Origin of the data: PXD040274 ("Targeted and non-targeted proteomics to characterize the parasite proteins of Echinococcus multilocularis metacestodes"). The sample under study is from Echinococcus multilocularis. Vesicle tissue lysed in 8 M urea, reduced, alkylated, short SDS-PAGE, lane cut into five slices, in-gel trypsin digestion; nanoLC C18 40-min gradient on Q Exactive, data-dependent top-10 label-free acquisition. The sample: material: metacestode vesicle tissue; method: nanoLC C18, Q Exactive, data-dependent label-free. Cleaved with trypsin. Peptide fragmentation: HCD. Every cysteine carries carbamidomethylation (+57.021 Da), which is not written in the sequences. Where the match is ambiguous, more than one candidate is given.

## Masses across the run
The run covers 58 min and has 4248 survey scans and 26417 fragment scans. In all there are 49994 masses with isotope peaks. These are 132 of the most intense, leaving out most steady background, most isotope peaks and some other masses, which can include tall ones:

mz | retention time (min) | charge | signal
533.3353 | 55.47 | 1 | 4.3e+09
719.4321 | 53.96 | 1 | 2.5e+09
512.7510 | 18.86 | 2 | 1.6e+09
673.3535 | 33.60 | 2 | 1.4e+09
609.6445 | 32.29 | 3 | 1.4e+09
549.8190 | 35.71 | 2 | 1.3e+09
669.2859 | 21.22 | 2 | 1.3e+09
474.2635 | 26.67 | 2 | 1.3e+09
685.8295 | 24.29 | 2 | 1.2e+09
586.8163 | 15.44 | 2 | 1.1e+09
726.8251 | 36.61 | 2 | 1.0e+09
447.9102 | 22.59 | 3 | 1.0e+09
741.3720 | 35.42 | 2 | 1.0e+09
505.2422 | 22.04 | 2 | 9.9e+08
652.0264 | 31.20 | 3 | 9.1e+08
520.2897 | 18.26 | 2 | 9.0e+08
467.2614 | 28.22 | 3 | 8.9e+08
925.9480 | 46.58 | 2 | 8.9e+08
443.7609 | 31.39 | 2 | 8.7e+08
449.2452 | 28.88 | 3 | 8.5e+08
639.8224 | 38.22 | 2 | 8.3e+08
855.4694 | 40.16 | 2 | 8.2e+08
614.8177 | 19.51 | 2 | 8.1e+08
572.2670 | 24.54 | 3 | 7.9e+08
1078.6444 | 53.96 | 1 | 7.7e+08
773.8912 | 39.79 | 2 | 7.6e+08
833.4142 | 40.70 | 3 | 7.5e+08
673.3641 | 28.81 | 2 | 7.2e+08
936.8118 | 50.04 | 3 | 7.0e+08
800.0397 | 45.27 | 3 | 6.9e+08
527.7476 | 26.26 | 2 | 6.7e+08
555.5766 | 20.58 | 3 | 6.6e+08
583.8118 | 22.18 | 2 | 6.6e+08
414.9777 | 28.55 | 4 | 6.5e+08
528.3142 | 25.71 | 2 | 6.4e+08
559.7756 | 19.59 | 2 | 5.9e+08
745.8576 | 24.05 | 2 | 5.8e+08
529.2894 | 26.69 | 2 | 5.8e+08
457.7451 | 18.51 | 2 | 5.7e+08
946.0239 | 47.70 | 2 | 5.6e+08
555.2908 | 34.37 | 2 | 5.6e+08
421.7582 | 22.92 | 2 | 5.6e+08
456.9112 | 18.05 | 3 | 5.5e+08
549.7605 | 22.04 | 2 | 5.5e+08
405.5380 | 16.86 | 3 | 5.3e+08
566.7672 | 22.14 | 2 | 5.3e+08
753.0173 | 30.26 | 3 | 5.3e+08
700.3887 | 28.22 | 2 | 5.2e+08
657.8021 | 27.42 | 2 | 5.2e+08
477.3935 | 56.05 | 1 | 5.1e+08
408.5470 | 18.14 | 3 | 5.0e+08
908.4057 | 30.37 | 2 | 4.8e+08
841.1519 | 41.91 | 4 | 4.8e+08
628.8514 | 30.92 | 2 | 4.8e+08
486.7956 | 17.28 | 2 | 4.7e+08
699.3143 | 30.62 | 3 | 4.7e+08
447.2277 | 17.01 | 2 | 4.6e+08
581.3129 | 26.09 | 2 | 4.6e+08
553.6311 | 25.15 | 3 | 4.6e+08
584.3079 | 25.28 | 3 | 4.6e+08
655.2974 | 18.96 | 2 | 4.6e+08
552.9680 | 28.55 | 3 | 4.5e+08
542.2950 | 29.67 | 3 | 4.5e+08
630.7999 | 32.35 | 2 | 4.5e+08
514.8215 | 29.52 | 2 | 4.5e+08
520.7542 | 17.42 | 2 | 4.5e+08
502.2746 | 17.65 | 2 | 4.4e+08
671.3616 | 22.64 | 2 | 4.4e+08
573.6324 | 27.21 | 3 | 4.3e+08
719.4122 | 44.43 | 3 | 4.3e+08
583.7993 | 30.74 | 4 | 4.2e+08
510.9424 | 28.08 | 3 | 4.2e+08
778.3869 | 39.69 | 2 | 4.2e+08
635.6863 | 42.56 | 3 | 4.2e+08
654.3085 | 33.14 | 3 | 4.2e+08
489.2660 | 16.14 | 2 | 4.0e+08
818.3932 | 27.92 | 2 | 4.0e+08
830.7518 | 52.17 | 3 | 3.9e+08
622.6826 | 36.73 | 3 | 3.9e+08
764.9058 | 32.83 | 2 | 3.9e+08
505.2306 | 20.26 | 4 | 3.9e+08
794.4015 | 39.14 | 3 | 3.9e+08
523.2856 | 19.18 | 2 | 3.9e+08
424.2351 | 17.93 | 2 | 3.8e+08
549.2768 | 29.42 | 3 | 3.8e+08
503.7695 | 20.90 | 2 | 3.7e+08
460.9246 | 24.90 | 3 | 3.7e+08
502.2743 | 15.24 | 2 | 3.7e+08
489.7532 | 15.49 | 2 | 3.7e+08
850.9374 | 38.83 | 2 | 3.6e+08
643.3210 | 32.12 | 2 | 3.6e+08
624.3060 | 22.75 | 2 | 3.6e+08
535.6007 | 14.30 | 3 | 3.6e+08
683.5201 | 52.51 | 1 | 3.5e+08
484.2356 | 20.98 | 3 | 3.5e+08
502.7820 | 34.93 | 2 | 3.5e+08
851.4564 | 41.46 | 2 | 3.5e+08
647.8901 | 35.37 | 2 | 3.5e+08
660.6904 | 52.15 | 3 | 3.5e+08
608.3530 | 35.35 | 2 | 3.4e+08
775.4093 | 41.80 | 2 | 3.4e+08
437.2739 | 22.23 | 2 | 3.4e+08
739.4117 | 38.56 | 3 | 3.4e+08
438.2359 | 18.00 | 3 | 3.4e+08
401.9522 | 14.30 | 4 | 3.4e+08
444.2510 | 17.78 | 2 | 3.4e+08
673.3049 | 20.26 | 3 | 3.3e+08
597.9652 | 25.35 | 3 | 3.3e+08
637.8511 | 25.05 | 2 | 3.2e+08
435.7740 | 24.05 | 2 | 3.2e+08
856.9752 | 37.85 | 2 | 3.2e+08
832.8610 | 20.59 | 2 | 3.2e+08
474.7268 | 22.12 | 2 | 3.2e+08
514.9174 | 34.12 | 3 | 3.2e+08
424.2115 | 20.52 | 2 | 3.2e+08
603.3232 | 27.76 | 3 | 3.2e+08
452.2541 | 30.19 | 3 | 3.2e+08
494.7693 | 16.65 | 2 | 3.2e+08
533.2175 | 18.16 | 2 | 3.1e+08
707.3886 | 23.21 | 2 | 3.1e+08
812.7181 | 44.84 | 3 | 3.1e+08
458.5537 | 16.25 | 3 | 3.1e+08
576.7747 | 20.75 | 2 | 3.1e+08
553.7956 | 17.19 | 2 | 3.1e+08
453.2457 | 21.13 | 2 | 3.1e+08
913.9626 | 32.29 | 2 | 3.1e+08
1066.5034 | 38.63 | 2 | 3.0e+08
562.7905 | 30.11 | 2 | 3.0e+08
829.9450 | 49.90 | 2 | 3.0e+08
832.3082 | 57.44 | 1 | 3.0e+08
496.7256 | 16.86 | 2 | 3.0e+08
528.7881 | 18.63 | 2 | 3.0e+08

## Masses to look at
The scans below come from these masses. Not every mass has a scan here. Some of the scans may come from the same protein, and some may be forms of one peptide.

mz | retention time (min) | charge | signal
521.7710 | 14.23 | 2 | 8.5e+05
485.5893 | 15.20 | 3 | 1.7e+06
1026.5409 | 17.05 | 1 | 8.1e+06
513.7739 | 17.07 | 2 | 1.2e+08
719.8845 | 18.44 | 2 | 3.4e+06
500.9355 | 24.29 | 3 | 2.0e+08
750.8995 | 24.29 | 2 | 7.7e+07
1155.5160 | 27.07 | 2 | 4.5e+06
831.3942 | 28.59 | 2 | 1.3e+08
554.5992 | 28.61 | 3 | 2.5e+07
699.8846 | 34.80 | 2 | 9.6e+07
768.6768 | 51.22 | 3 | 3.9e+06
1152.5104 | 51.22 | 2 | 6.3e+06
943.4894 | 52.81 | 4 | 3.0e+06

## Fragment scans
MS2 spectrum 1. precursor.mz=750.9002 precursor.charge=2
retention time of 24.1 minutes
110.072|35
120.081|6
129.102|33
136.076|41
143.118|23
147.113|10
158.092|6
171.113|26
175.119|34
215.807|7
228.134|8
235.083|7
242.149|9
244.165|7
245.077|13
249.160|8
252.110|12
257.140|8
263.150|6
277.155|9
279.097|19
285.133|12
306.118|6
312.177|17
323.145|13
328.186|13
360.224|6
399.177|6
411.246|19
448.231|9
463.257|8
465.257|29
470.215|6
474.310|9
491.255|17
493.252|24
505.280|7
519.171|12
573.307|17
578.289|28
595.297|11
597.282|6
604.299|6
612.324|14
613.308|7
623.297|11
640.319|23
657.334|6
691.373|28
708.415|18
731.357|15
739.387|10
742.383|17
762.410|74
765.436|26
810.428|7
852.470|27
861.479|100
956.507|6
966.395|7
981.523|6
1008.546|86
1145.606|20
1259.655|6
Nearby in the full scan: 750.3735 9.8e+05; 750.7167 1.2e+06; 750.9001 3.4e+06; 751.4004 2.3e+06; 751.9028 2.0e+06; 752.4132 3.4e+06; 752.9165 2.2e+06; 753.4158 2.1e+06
Peaks accounted for: immonium H at 110.07 | immonium F at 120.08 | a2 at 143.12 | y1-NH3 at 158.09 | b2 at 171.11 | y1 at 175.12 | b3 at 242.15 | internal NH at 252.11 | internal HF-CO at 257.14 | internal HF at 285.13 | internal ANH at 323.15 | internal NHF at 399.18 | a5 at 465.26 | internal ANHF at 470.22 | y4 at 491.26 | b5 at 493.25 | y10++ at 573.31 | y5 at 578.29 | a6 at 612.32 | b6-NH3 at 623.30 | b6 at 640.32 | y12-NH3++ at 657.33 | y6 at 691.37 | b7 at 739.39 | prec-NH3++ at 742.38 | y7 at 762.41 | b8 at 810.43 | y8 at 861.48 | y9 at 1008.55 | y10 at 1145.61 | y11 at 1259.66
Sequence: AVANHFVALSTNTR
Posterior probability: 0.99
Protein: Glucose-6-phosphate isomerase (PGI, A7LKP5)

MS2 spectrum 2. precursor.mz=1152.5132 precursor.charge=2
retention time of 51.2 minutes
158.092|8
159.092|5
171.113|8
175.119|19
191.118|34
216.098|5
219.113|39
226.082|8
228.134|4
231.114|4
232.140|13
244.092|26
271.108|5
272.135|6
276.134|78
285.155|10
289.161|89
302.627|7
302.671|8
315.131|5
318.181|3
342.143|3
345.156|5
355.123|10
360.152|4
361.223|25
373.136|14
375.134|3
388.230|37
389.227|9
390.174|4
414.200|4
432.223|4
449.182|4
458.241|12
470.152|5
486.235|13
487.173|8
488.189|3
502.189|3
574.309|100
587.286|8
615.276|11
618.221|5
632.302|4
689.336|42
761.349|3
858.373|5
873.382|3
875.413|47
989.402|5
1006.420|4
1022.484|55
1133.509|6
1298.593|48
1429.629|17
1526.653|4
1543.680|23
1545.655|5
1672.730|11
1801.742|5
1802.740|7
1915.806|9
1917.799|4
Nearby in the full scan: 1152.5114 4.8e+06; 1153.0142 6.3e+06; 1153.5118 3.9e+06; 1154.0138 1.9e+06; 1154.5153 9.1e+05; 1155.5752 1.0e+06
Peaks accounted for: y1-NH3 at 158.09 | immonium W at 159.09 | internal GI at 171.11 | y1 at 175.12 | a2 at 191.12 | internal NE-CO at 216.10 | b2 at 219.11 | internal NE-H2O at 226.08 | internal IN at 228.13 | y2 at 232.14 | internal NE at 244.09 | y3-NH3 at 272.14 | b3 at 276.13 | internal GIN at 285.16 | y3 at 289.16 | internal FGI at 318.18 | internal NEE-H2O at 355.12 | internal NEE at 373.14 | internal ENM at 375.13 | y4 at 388.23 | internal GINE at 414.20 | internal FGIN at 432.22 | internal FWD at 449.18 | b5-NH3 at 486.24 | internal WDW at 488.19 | y5 at 574.31 | b6-NH3 at 615.28 | b6 at 632.30 | y6 at 689.34 | b7 at 761.35 | y7 at 875.41 | b9-NH3 at 989.40 | b9 at 1006.42 | y8 at 1022.48 | y9-H2O at 1133.51 | y10 at 1298.59 | y12-NH3 at 1526.65 | y12 at 1543.68 | y13 at 1672.73 | y15 at 1915.81
Sequence: AFGINEENMFEFWDWVGGR
Posterior probability: 0.99
Protein: Glucose-6-phosphate isomerase (PGI, A7LKP5)

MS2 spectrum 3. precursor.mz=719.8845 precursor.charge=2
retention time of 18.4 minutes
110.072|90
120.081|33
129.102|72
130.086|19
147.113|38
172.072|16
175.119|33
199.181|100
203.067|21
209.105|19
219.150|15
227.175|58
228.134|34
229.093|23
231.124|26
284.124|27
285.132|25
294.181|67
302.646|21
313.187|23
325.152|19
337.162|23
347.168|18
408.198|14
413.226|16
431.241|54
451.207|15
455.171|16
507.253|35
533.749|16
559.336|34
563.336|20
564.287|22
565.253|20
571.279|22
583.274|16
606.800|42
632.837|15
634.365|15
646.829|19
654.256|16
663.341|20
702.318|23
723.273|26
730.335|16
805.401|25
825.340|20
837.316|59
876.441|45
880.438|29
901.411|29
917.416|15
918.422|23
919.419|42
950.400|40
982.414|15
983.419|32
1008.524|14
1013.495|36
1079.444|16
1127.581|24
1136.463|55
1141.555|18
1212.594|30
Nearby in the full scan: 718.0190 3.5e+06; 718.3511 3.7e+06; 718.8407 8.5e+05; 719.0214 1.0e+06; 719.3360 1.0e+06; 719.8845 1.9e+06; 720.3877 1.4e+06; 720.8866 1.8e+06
Peaks accounted for: immonium H at 110.07 | immonium F at 120.08 | y1-H2O at 129.10 | y1-NH3 at 130.09 | y1 at 147.11 | a2 at 199.18 | internal AH at 209.11 | b2 at 227.18 | internal HF at 285.13 | y2 at 294.18 | internal LAGA at 313.19 | internal AGAH at 337.16 | y3 at 431.24 | internal HAMD at 455.17 | y8++ at 507.25 | y4 at 559.34 | b6 at 563.34 | b11-H2O++ at 564.29 | y10++ at 571.28 | y11++ at 606.80 | b7 at 634.37 | b12++ at 646.83 | y12++ at 663.34 | y6 at 805.40 | y7 at 876.44 | b9 at 880.44 | b10 at 1008.52 | y8 at 1013.50 | b11-H2O at 1127.58 | y10 at 1141.56 | y11 at 1212.59
Sequence: LLAGAHAMDKHFK
Posterior probability: 0.99
Protein: Glucose-6-phosphate isomerase (PGI, A7LKP5)

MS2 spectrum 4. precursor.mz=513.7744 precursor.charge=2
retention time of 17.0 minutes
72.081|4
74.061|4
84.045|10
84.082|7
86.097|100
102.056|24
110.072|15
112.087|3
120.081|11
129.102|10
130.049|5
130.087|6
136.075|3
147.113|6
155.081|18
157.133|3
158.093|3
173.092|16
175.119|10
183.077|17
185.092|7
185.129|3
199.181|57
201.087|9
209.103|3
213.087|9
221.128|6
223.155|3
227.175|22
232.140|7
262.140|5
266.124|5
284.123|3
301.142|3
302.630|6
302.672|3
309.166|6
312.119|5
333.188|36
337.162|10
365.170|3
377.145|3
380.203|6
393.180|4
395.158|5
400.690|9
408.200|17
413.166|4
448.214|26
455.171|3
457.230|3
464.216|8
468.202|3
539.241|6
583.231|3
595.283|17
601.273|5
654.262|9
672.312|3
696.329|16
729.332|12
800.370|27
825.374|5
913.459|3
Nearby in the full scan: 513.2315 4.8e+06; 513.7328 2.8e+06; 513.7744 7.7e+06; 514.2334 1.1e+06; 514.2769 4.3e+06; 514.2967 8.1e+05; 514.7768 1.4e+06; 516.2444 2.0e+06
Relative to scan 3, this peptide measures about 412.22 Da lighter. The peaks in common include scan 3's b2 and y1. Shifted by that mass, divided by the ion's charge: scan 3's y6 to 393.18 (y3 here), y7 to 464.22 (y4 here), y8 to 601.27 (y5 here), y8++ to 301.14 (y5++ here), y10 to 729.33 (y7 here).
Peaks accounted for: immonium K-NH3 at 84.08 | immonium L/I at 86.10 | immonium H at 110.07 | y1-H2O at 129.10 | y1-NH3 at 130.09 | y1 at 147.11 | internal LA-CO at 157.13 | internal LA at 185.13 | a2 at 199.18 | internal AH at 209.10 | b2 at 227.18 | y2 at 262.14 | internal GAH at 266.12 | y5++ at 301.14 | internal AGAH at 337.16 | y7++ at 365.17 | y3 at 393.18 | y8++ at 400.69 | internal HAMD at 455.17 | y9++ at 457.23 | y4 at 464.22 | y5 at 601.27 | y6 at 672.31 | y7 at 729.33 | y8 at 800.37 | y9 at 913.46
Sequence: LLAGAHAMDK
Posterior probability: 0.99
Protein: Glucose-6-phosphate isomerase (PGI, A7LKP5)
Another precursor seems to contribute: EAETFDTGR [z=2] - y1 at 175.12 | b2 at 201.09 | y2 at 232.14 | y3 at 333.19 | y4 at 448.21 | y5 at 595.28 | y6 at 696.33 | y7 at 825.37

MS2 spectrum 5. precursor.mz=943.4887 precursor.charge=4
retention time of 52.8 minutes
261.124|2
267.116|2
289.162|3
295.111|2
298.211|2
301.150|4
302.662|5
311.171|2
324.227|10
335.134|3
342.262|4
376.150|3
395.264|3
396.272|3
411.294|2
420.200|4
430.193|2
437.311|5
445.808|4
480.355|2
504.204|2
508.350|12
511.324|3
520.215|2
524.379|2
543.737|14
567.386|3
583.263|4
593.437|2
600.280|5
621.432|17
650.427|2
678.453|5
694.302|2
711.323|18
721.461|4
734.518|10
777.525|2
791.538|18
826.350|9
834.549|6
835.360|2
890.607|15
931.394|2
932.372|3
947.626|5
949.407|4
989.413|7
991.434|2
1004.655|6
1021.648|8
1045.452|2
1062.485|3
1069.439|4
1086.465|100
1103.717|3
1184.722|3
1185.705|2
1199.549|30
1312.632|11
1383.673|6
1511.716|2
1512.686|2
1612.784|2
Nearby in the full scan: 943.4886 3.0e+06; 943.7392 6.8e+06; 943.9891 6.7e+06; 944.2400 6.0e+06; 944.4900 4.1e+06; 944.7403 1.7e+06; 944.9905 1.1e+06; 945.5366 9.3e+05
Peaks accounted for: internal PY at 261.12 | internal MY-CO at 267.12 | y2 at 289.16 | internal MY at 295.11 | internal ILA at 298.21 | internal TQA at 301.15 | b3 at 311.17 | internal PII at 324.23 | internal NGY at 335.13 | internal PYD at 376.15 | internal AILP at 395.26 | internal IILA at 411.29 | y3 at 420.20 | internal AETQ at 430.19 | internal PIIL at 437.31 | internal PIILA at 508.35 | y8++ at 543.74 | y4 at 583.26 | y9++ at 600.28 | internal PIILAL at 621.43 | b6 at 650.43 | y5-NH3 at 694.30 | y5 at 711.32 | b7 at 721.46 | y6 at 826.35 | b8 at 834.55 | b9 at 947.63 | y7 at 989.41 | b10 at 1004.66 | y8-NH3 at 1069.44 | y8 at 1086.47 | b11 at 1103.72 | y9 at 1199.55 | y10 at 1312.63 | y11 at 1383.67 | y12 at 1511.72 | y13 at 1612.78
Sequence: NVPIILALLGVMYINGYNAETQAILPYDQYMNR
Posterior probability: 0.99
Protein: Glucose-6-phosphate isomerase (PGI, A7LKP5)

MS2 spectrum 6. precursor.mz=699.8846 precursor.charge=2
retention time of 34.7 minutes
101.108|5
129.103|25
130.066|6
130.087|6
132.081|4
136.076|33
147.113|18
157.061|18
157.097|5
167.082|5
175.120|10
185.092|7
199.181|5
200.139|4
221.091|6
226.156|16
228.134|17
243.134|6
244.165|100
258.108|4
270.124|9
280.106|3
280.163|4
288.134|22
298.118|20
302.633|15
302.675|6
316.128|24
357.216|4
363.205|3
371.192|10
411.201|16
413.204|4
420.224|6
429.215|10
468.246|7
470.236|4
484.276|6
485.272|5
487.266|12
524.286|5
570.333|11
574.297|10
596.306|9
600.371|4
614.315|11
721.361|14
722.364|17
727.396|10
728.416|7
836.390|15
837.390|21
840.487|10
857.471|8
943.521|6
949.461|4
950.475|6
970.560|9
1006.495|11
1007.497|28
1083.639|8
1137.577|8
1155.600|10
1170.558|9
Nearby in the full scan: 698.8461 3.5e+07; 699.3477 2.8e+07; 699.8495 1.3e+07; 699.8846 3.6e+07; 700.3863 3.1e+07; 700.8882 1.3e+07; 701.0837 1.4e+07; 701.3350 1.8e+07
Peaks accounted for: immonium K at 101.11 | y1-H2O at 129.10 | y1-NH3 at 130.09 | y1 at 147.11 | y2-H2O at 226.16 | y2 at 244.17 | a2 at 288.13 | b2-H2O at 298.12 | b2 at 316.13 | internal LKD at 357.22 | internal LEQ at 371.19 | b3-H2O at 411.20 | b3 at 429.22 | internal LLEQ at 484.28 | internal QLKD at 485.27 | b4-H2O at 524.29 | y5 at 600.37 | y7 at 857.47 | y8 at 970.56 | y9 at 1083.64 | b9 at 1155.60
Sequence: EWLLEQLKDPK
Posterior probability: 0.99
Protein: Glucose-6-phosphate isomerase (PGI, A7LKP5)
Another precursor seems to contribute: GGIYGLDFSPSGAR [z=2] - y1 at 175.12 | b3 at 228.13 | y6 at 574.30 | y7 at 721.36 | y8 at 836.39 | y10 at 1006.50

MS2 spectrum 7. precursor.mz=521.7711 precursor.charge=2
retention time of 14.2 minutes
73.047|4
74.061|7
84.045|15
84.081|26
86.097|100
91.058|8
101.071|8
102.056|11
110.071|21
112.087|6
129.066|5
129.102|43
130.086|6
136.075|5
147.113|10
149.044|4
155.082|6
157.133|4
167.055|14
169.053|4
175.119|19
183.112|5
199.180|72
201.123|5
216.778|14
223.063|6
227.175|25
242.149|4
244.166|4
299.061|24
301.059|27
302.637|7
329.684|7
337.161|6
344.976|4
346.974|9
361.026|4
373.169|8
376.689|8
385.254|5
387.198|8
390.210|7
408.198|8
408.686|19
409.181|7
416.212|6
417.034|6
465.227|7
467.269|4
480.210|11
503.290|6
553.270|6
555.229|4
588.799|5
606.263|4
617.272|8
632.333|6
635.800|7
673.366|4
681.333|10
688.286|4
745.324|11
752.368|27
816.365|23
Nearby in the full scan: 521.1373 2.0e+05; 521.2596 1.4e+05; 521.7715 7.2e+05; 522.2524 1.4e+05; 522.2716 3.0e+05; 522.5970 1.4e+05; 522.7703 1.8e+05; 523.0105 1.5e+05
Against scan 4, the neutral mass is about 15.99 Da heavier. Shared peaks include scan 4's b2 and y1. Moved by the same mass, divided by the ion's charge: scan 4's y4 to 480.21, y5 to 617.27, y7 to 745.32, y7++ to 373.17, y8 to 816.37.
Peaks accounted for: immonium K-NH3 at 84.08 | immonium L/I at 86.10 | internal AG-CO at 101.07 | immonium H at 110.07 | internal AG at 129.07 | y1-H2O at 129.10 | y1-NH3 at 130.09 | y1 at 147.11 | a2 at 199.18 | b2 at 227.18 | internal LAG at 242.15 | internal AGAH at 337.16 | y7++ at 373.17 | y8-CH4SO++ at 376.69 | y8++ at 408.69 | y4-CH4SO at 416.21 | y9++ at 465.23 | y4 at 480.21 | y5-CH4SO at 553.27 | y5 at 617.27 | y7-CH4SO at 681.33 | y7 at 745.32 | y8-CH4SO at 752.37 | y8 at 816.37
Sequence: LLAGAHAM(+15.99)DK
Posterior probability: 0.99
Protein: Glucose-6-phosphate isomerase (PGI, A7LKP5)

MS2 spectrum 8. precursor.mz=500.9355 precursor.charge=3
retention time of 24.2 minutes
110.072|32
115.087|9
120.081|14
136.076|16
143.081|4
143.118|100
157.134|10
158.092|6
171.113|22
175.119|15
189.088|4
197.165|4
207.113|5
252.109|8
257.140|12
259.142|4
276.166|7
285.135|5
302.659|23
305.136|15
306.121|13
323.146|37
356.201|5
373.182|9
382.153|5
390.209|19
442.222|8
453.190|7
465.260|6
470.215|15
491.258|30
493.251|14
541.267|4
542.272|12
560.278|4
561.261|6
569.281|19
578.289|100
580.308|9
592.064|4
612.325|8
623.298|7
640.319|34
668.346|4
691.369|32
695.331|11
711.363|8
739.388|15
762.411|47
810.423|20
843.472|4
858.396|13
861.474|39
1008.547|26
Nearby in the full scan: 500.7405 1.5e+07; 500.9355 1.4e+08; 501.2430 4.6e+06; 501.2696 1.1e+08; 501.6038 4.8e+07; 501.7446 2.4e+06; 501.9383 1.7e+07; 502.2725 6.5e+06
The same neutral mass as scan 1, in a different charge state and at about the same time. Shared peaks include that scan's b8, y1, y4, y5, y6, y7, y8 and y9.
Peaks accounted for: immonium H at 110.07 | immonium F at 120.08 | a2 at 143.12 | y1-NH3 at 158.09 | b2 at 171.11 | y1 at 175.12 | internal ST at 189.09 | internal NH at 252.11 | internal HF-CO at 257.14 | y2-NH3 at 259.14 | y2 at 276.17 | internal HF at 285.14 | internal ANH at 323.15 | y3-NH3 at 373.18 | y3 at 390.21 | a5 at 465.26 | internal ANHF at 470.22 | y4 at 491.26 | b5 at 493.25 | y5-H2O at 560.28 | y5-NH3 at 561.26 | y5 at 578.29 | a6 at 612.33 | b6-NH3 at 623.30 | b6 at 640.32 | y6 at 691.37 | b7 at 739.39 | y7 at 762.41 | b8 at 810.42 | y8-H2O at 843.47 | y8 at 861.47 | y9 at 1008.55
Sequence: AVANHFVALSTNTR
Posterior probability: 0.99
Protein: Glucose-6-phosphate isomerase (PGI, A7LKP5)

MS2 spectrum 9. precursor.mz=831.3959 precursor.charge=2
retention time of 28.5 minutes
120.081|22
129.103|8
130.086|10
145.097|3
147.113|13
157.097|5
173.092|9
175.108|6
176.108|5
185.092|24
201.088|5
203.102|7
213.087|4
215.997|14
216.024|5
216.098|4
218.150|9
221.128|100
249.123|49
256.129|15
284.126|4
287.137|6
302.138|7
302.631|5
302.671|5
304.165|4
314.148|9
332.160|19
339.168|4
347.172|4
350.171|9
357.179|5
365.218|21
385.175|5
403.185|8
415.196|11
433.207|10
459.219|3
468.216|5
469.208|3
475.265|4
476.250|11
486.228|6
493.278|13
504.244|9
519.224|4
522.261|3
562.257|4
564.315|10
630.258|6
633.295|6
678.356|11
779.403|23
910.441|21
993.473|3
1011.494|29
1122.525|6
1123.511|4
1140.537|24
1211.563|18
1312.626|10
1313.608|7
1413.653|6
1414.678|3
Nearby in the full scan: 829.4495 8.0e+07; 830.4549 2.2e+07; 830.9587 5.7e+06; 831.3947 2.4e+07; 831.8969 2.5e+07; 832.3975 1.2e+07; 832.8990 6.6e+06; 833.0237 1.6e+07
Peaks accounted for: immonium F at 120.08 | y1-H2O at 129.10 | y1-NH3 at 130.09 | internal TA-CO at 145.10 | y1 at 147.11 | internal TA at 173.09 | internal TT-CO at 175.11 | internal TT-H2O at 185.09 | internal AE at 201.09 | internal TT at 203.10 | internal TN at 216.10 | y2 at 218.15 | a2 at 221.13 | b2 at 249.12 | internal TNA at 287.14 | internal NAQ at 314.15 | b3-H2O at 332.16 | internal AQF at 347.17 | b3 at 350.17 | y3 at 365.22 | internal TTAE at 403.19 | internal TNAQ at 415.20 | b4-H2O at 433.21 | y4-H2O at 475.27 | y4-NH3 at 476.25 | y4 at 493.28 | b5-H2O at 504.24 | b5 at 522.26 | y10-NH3++ at 562.26 | y5 at 564.32 | b6-H2O at 633.30 | y6 at 678.36 | y7 at 779.40 | y8 at 910.44 | y9-H2O at 993.47 | y9 at 1011.49 | y10-H2O at 1122.53 | y10-NH3 at 1123.51 | y10 at 1140.54 | y11 at 1211.56 | y12 at 1312.63 | y13 at 1413.65
Sequence: TFTTAETMTNAQFAK
Posterior probability: 0.99
Protein: Glucose-6-phosphate isomerase (PGI, A7LKP5)

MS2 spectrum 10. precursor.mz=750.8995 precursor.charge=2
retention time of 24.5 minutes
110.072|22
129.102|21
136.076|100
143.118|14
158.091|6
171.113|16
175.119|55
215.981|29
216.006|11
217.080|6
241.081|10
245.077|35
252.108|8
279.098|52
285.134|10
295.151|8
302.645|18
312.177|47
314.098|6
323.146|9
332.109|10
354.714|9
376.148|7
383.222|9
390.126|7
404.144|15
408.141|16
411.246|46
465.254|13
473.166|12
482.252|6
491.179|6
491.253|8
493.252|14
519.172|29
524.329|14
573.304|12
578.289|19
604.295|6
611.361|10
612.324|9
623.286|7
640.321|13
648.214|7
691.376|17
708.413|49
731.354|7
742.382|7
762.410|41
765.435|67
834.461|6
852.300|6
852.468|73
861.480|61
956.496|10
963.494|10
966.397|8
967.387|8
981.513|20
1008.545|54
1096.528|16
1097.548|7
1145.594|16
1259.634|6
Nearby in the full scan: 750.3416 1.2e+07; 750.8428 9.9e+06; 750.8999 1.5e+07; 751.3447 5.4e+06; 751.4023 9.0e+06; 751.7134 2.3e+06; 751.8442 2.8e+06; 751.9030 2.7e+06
Same neutral mass as scan 8, at another charge and at about the same time. Recurring here: scan 8's b6, y1, y4, y5, y6, y7, y8 and y9.
Peaks accounted for: immonium H at 110.07 | a2 at 143.12 | y1-NH3 at 158.09 | b2 at 171.11 | y1 at 175.12 | internal ANH at 323.15 | a5 at 465.25 | y4 at 491.25 | b5 at 493.25 | y10++ at 573.30 | y5 at 578.29 | a6 at 612.32 | b6-NH3 at 623.29 | b6 at 640.32 | y6 at 691.38 | prec-NH3++ at 742.38 | y7 at 762.41 | y8 at 861.48 | y9 at 1008.55 | y10 at 1145.59 | y11 at 1259.63
Sequence: AVANHFVALSTNTR
Posterior probability: 0.99
Protein: Glucose-6-phosphate isomerase (PGI, A7LKP5)

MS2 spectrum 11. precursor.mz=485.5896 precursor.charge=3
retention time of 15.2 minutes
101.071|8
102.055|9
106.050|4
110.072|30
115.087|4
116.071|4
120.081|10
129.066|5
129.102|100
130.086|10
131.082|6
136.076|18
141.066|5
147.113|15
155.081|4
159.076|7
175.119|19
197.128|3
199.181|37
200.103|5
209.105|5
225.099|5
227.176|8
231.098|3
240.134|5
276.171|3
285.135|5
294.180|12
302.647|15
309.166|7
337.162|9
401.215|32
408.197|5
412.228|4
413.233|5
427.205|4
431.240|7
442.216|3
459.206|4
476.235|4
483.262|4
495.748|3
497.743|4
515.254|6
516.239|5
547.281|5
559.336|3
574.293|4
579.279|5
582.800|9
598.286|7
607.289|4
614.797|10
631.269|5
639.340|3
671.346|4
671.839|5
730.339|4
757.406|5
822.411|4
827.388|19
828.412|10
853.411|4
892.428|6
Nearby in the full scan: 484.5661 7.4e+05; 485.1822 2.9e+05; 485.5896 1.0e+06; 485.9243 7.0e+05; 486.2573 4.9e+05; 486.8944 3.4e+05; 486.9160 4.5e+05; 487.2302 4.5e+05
Compared with scan 3, this peptide measures about 15.99 Da heavier. Shared peaks include scan 3's b2, y1, y2, y3 and y4. Moved by the same mass, divided by the ion's charge: that scan's y7 to 892.43, y8++ to 515.25, y10++ to 579.28, y11++ to 614.80, y12++ to 671.35.
Peaks accounted for: immonium H at 110.07 | immonium F at 120.08 | y1-H2O at 129.10 | y1-NH3 at 130.09 | y1 at 147.11 | a2 at 199.18 | internal AGA at 200.10 | b2 at 227.18 | y2-H2O at 276.17 | y2 at 294.18 | internal AGAH at 337.16 | y3 at 431.24 | y8++ at 515.25 | y10-CH4SO++ at 547.28 | y4 at 559.34 | y10++ at 579.28 | y11-CH4SO++ at 582.80 | y11++ at 614.80 | y12-CH4SO++ at 639.34 | y12++ at 671.35 | y7 at 892.43
Sequence: LLAGAHAM(+15.99)DKHFK
Posterior probability: 0.99
Protein: Glucose-6-phosphate isomerase (PGI, A7LKP5)
Another precursor seems to contribute: LKEEKPVDDPER [z=3] - y1 at 175.12 | y3 at 401.22 | y4 at 516.24 | y5 at 631.27 | y6 at 730.34 | y7 at 827.39

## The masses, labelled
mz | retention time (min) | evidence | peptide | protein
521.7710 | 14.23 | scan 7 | LLAGAHAM(+15.99)DK | PGI
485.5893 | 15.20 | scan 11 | LLAGAHAM(+15.99)DKHFK | PGI
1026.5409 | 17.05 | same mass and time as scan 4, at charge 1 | LLAGAHAMDK | PGI
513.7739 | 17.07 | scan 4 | LLAGAHAMDK | PGI
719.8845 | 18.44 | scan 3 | LLAGAHAMDKHFK | PGI
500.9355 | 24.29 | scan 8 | AVANHFVALSTNTR | PGI
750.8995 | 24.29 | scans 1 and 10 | AVANHFVALSTNTR | PGI
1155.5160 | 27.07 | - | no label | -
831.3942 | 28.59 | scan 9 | TFTTAETMTNAQFAK | PGI
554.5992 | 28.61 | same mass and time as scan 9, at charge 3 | TFTTAETMTNAQFAK | PGI
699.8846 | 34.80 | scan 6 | EWLLEQLKDPK | PGI
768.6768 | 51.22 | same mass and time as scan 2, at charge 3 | AFGINEENMFEFWDWVGGR | PGI
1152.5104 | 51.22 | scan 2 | AFGINEENMFEFWDWVGGR | PGI
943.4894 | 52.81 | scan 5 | NVPIILALLGVMYINGYNAETQAILPYDQYMNR | PGI

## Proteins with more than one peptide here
- Scans 1, 2, 3, 4, 5, 6, 7, 8, 9, 10 and 11: 7 peptides of Glucose-6-phosphate isomerase (PGI, A7LKP5). These scans cover residues 203-242, 246-264, 287-299 and 306-338 of its 547 residues.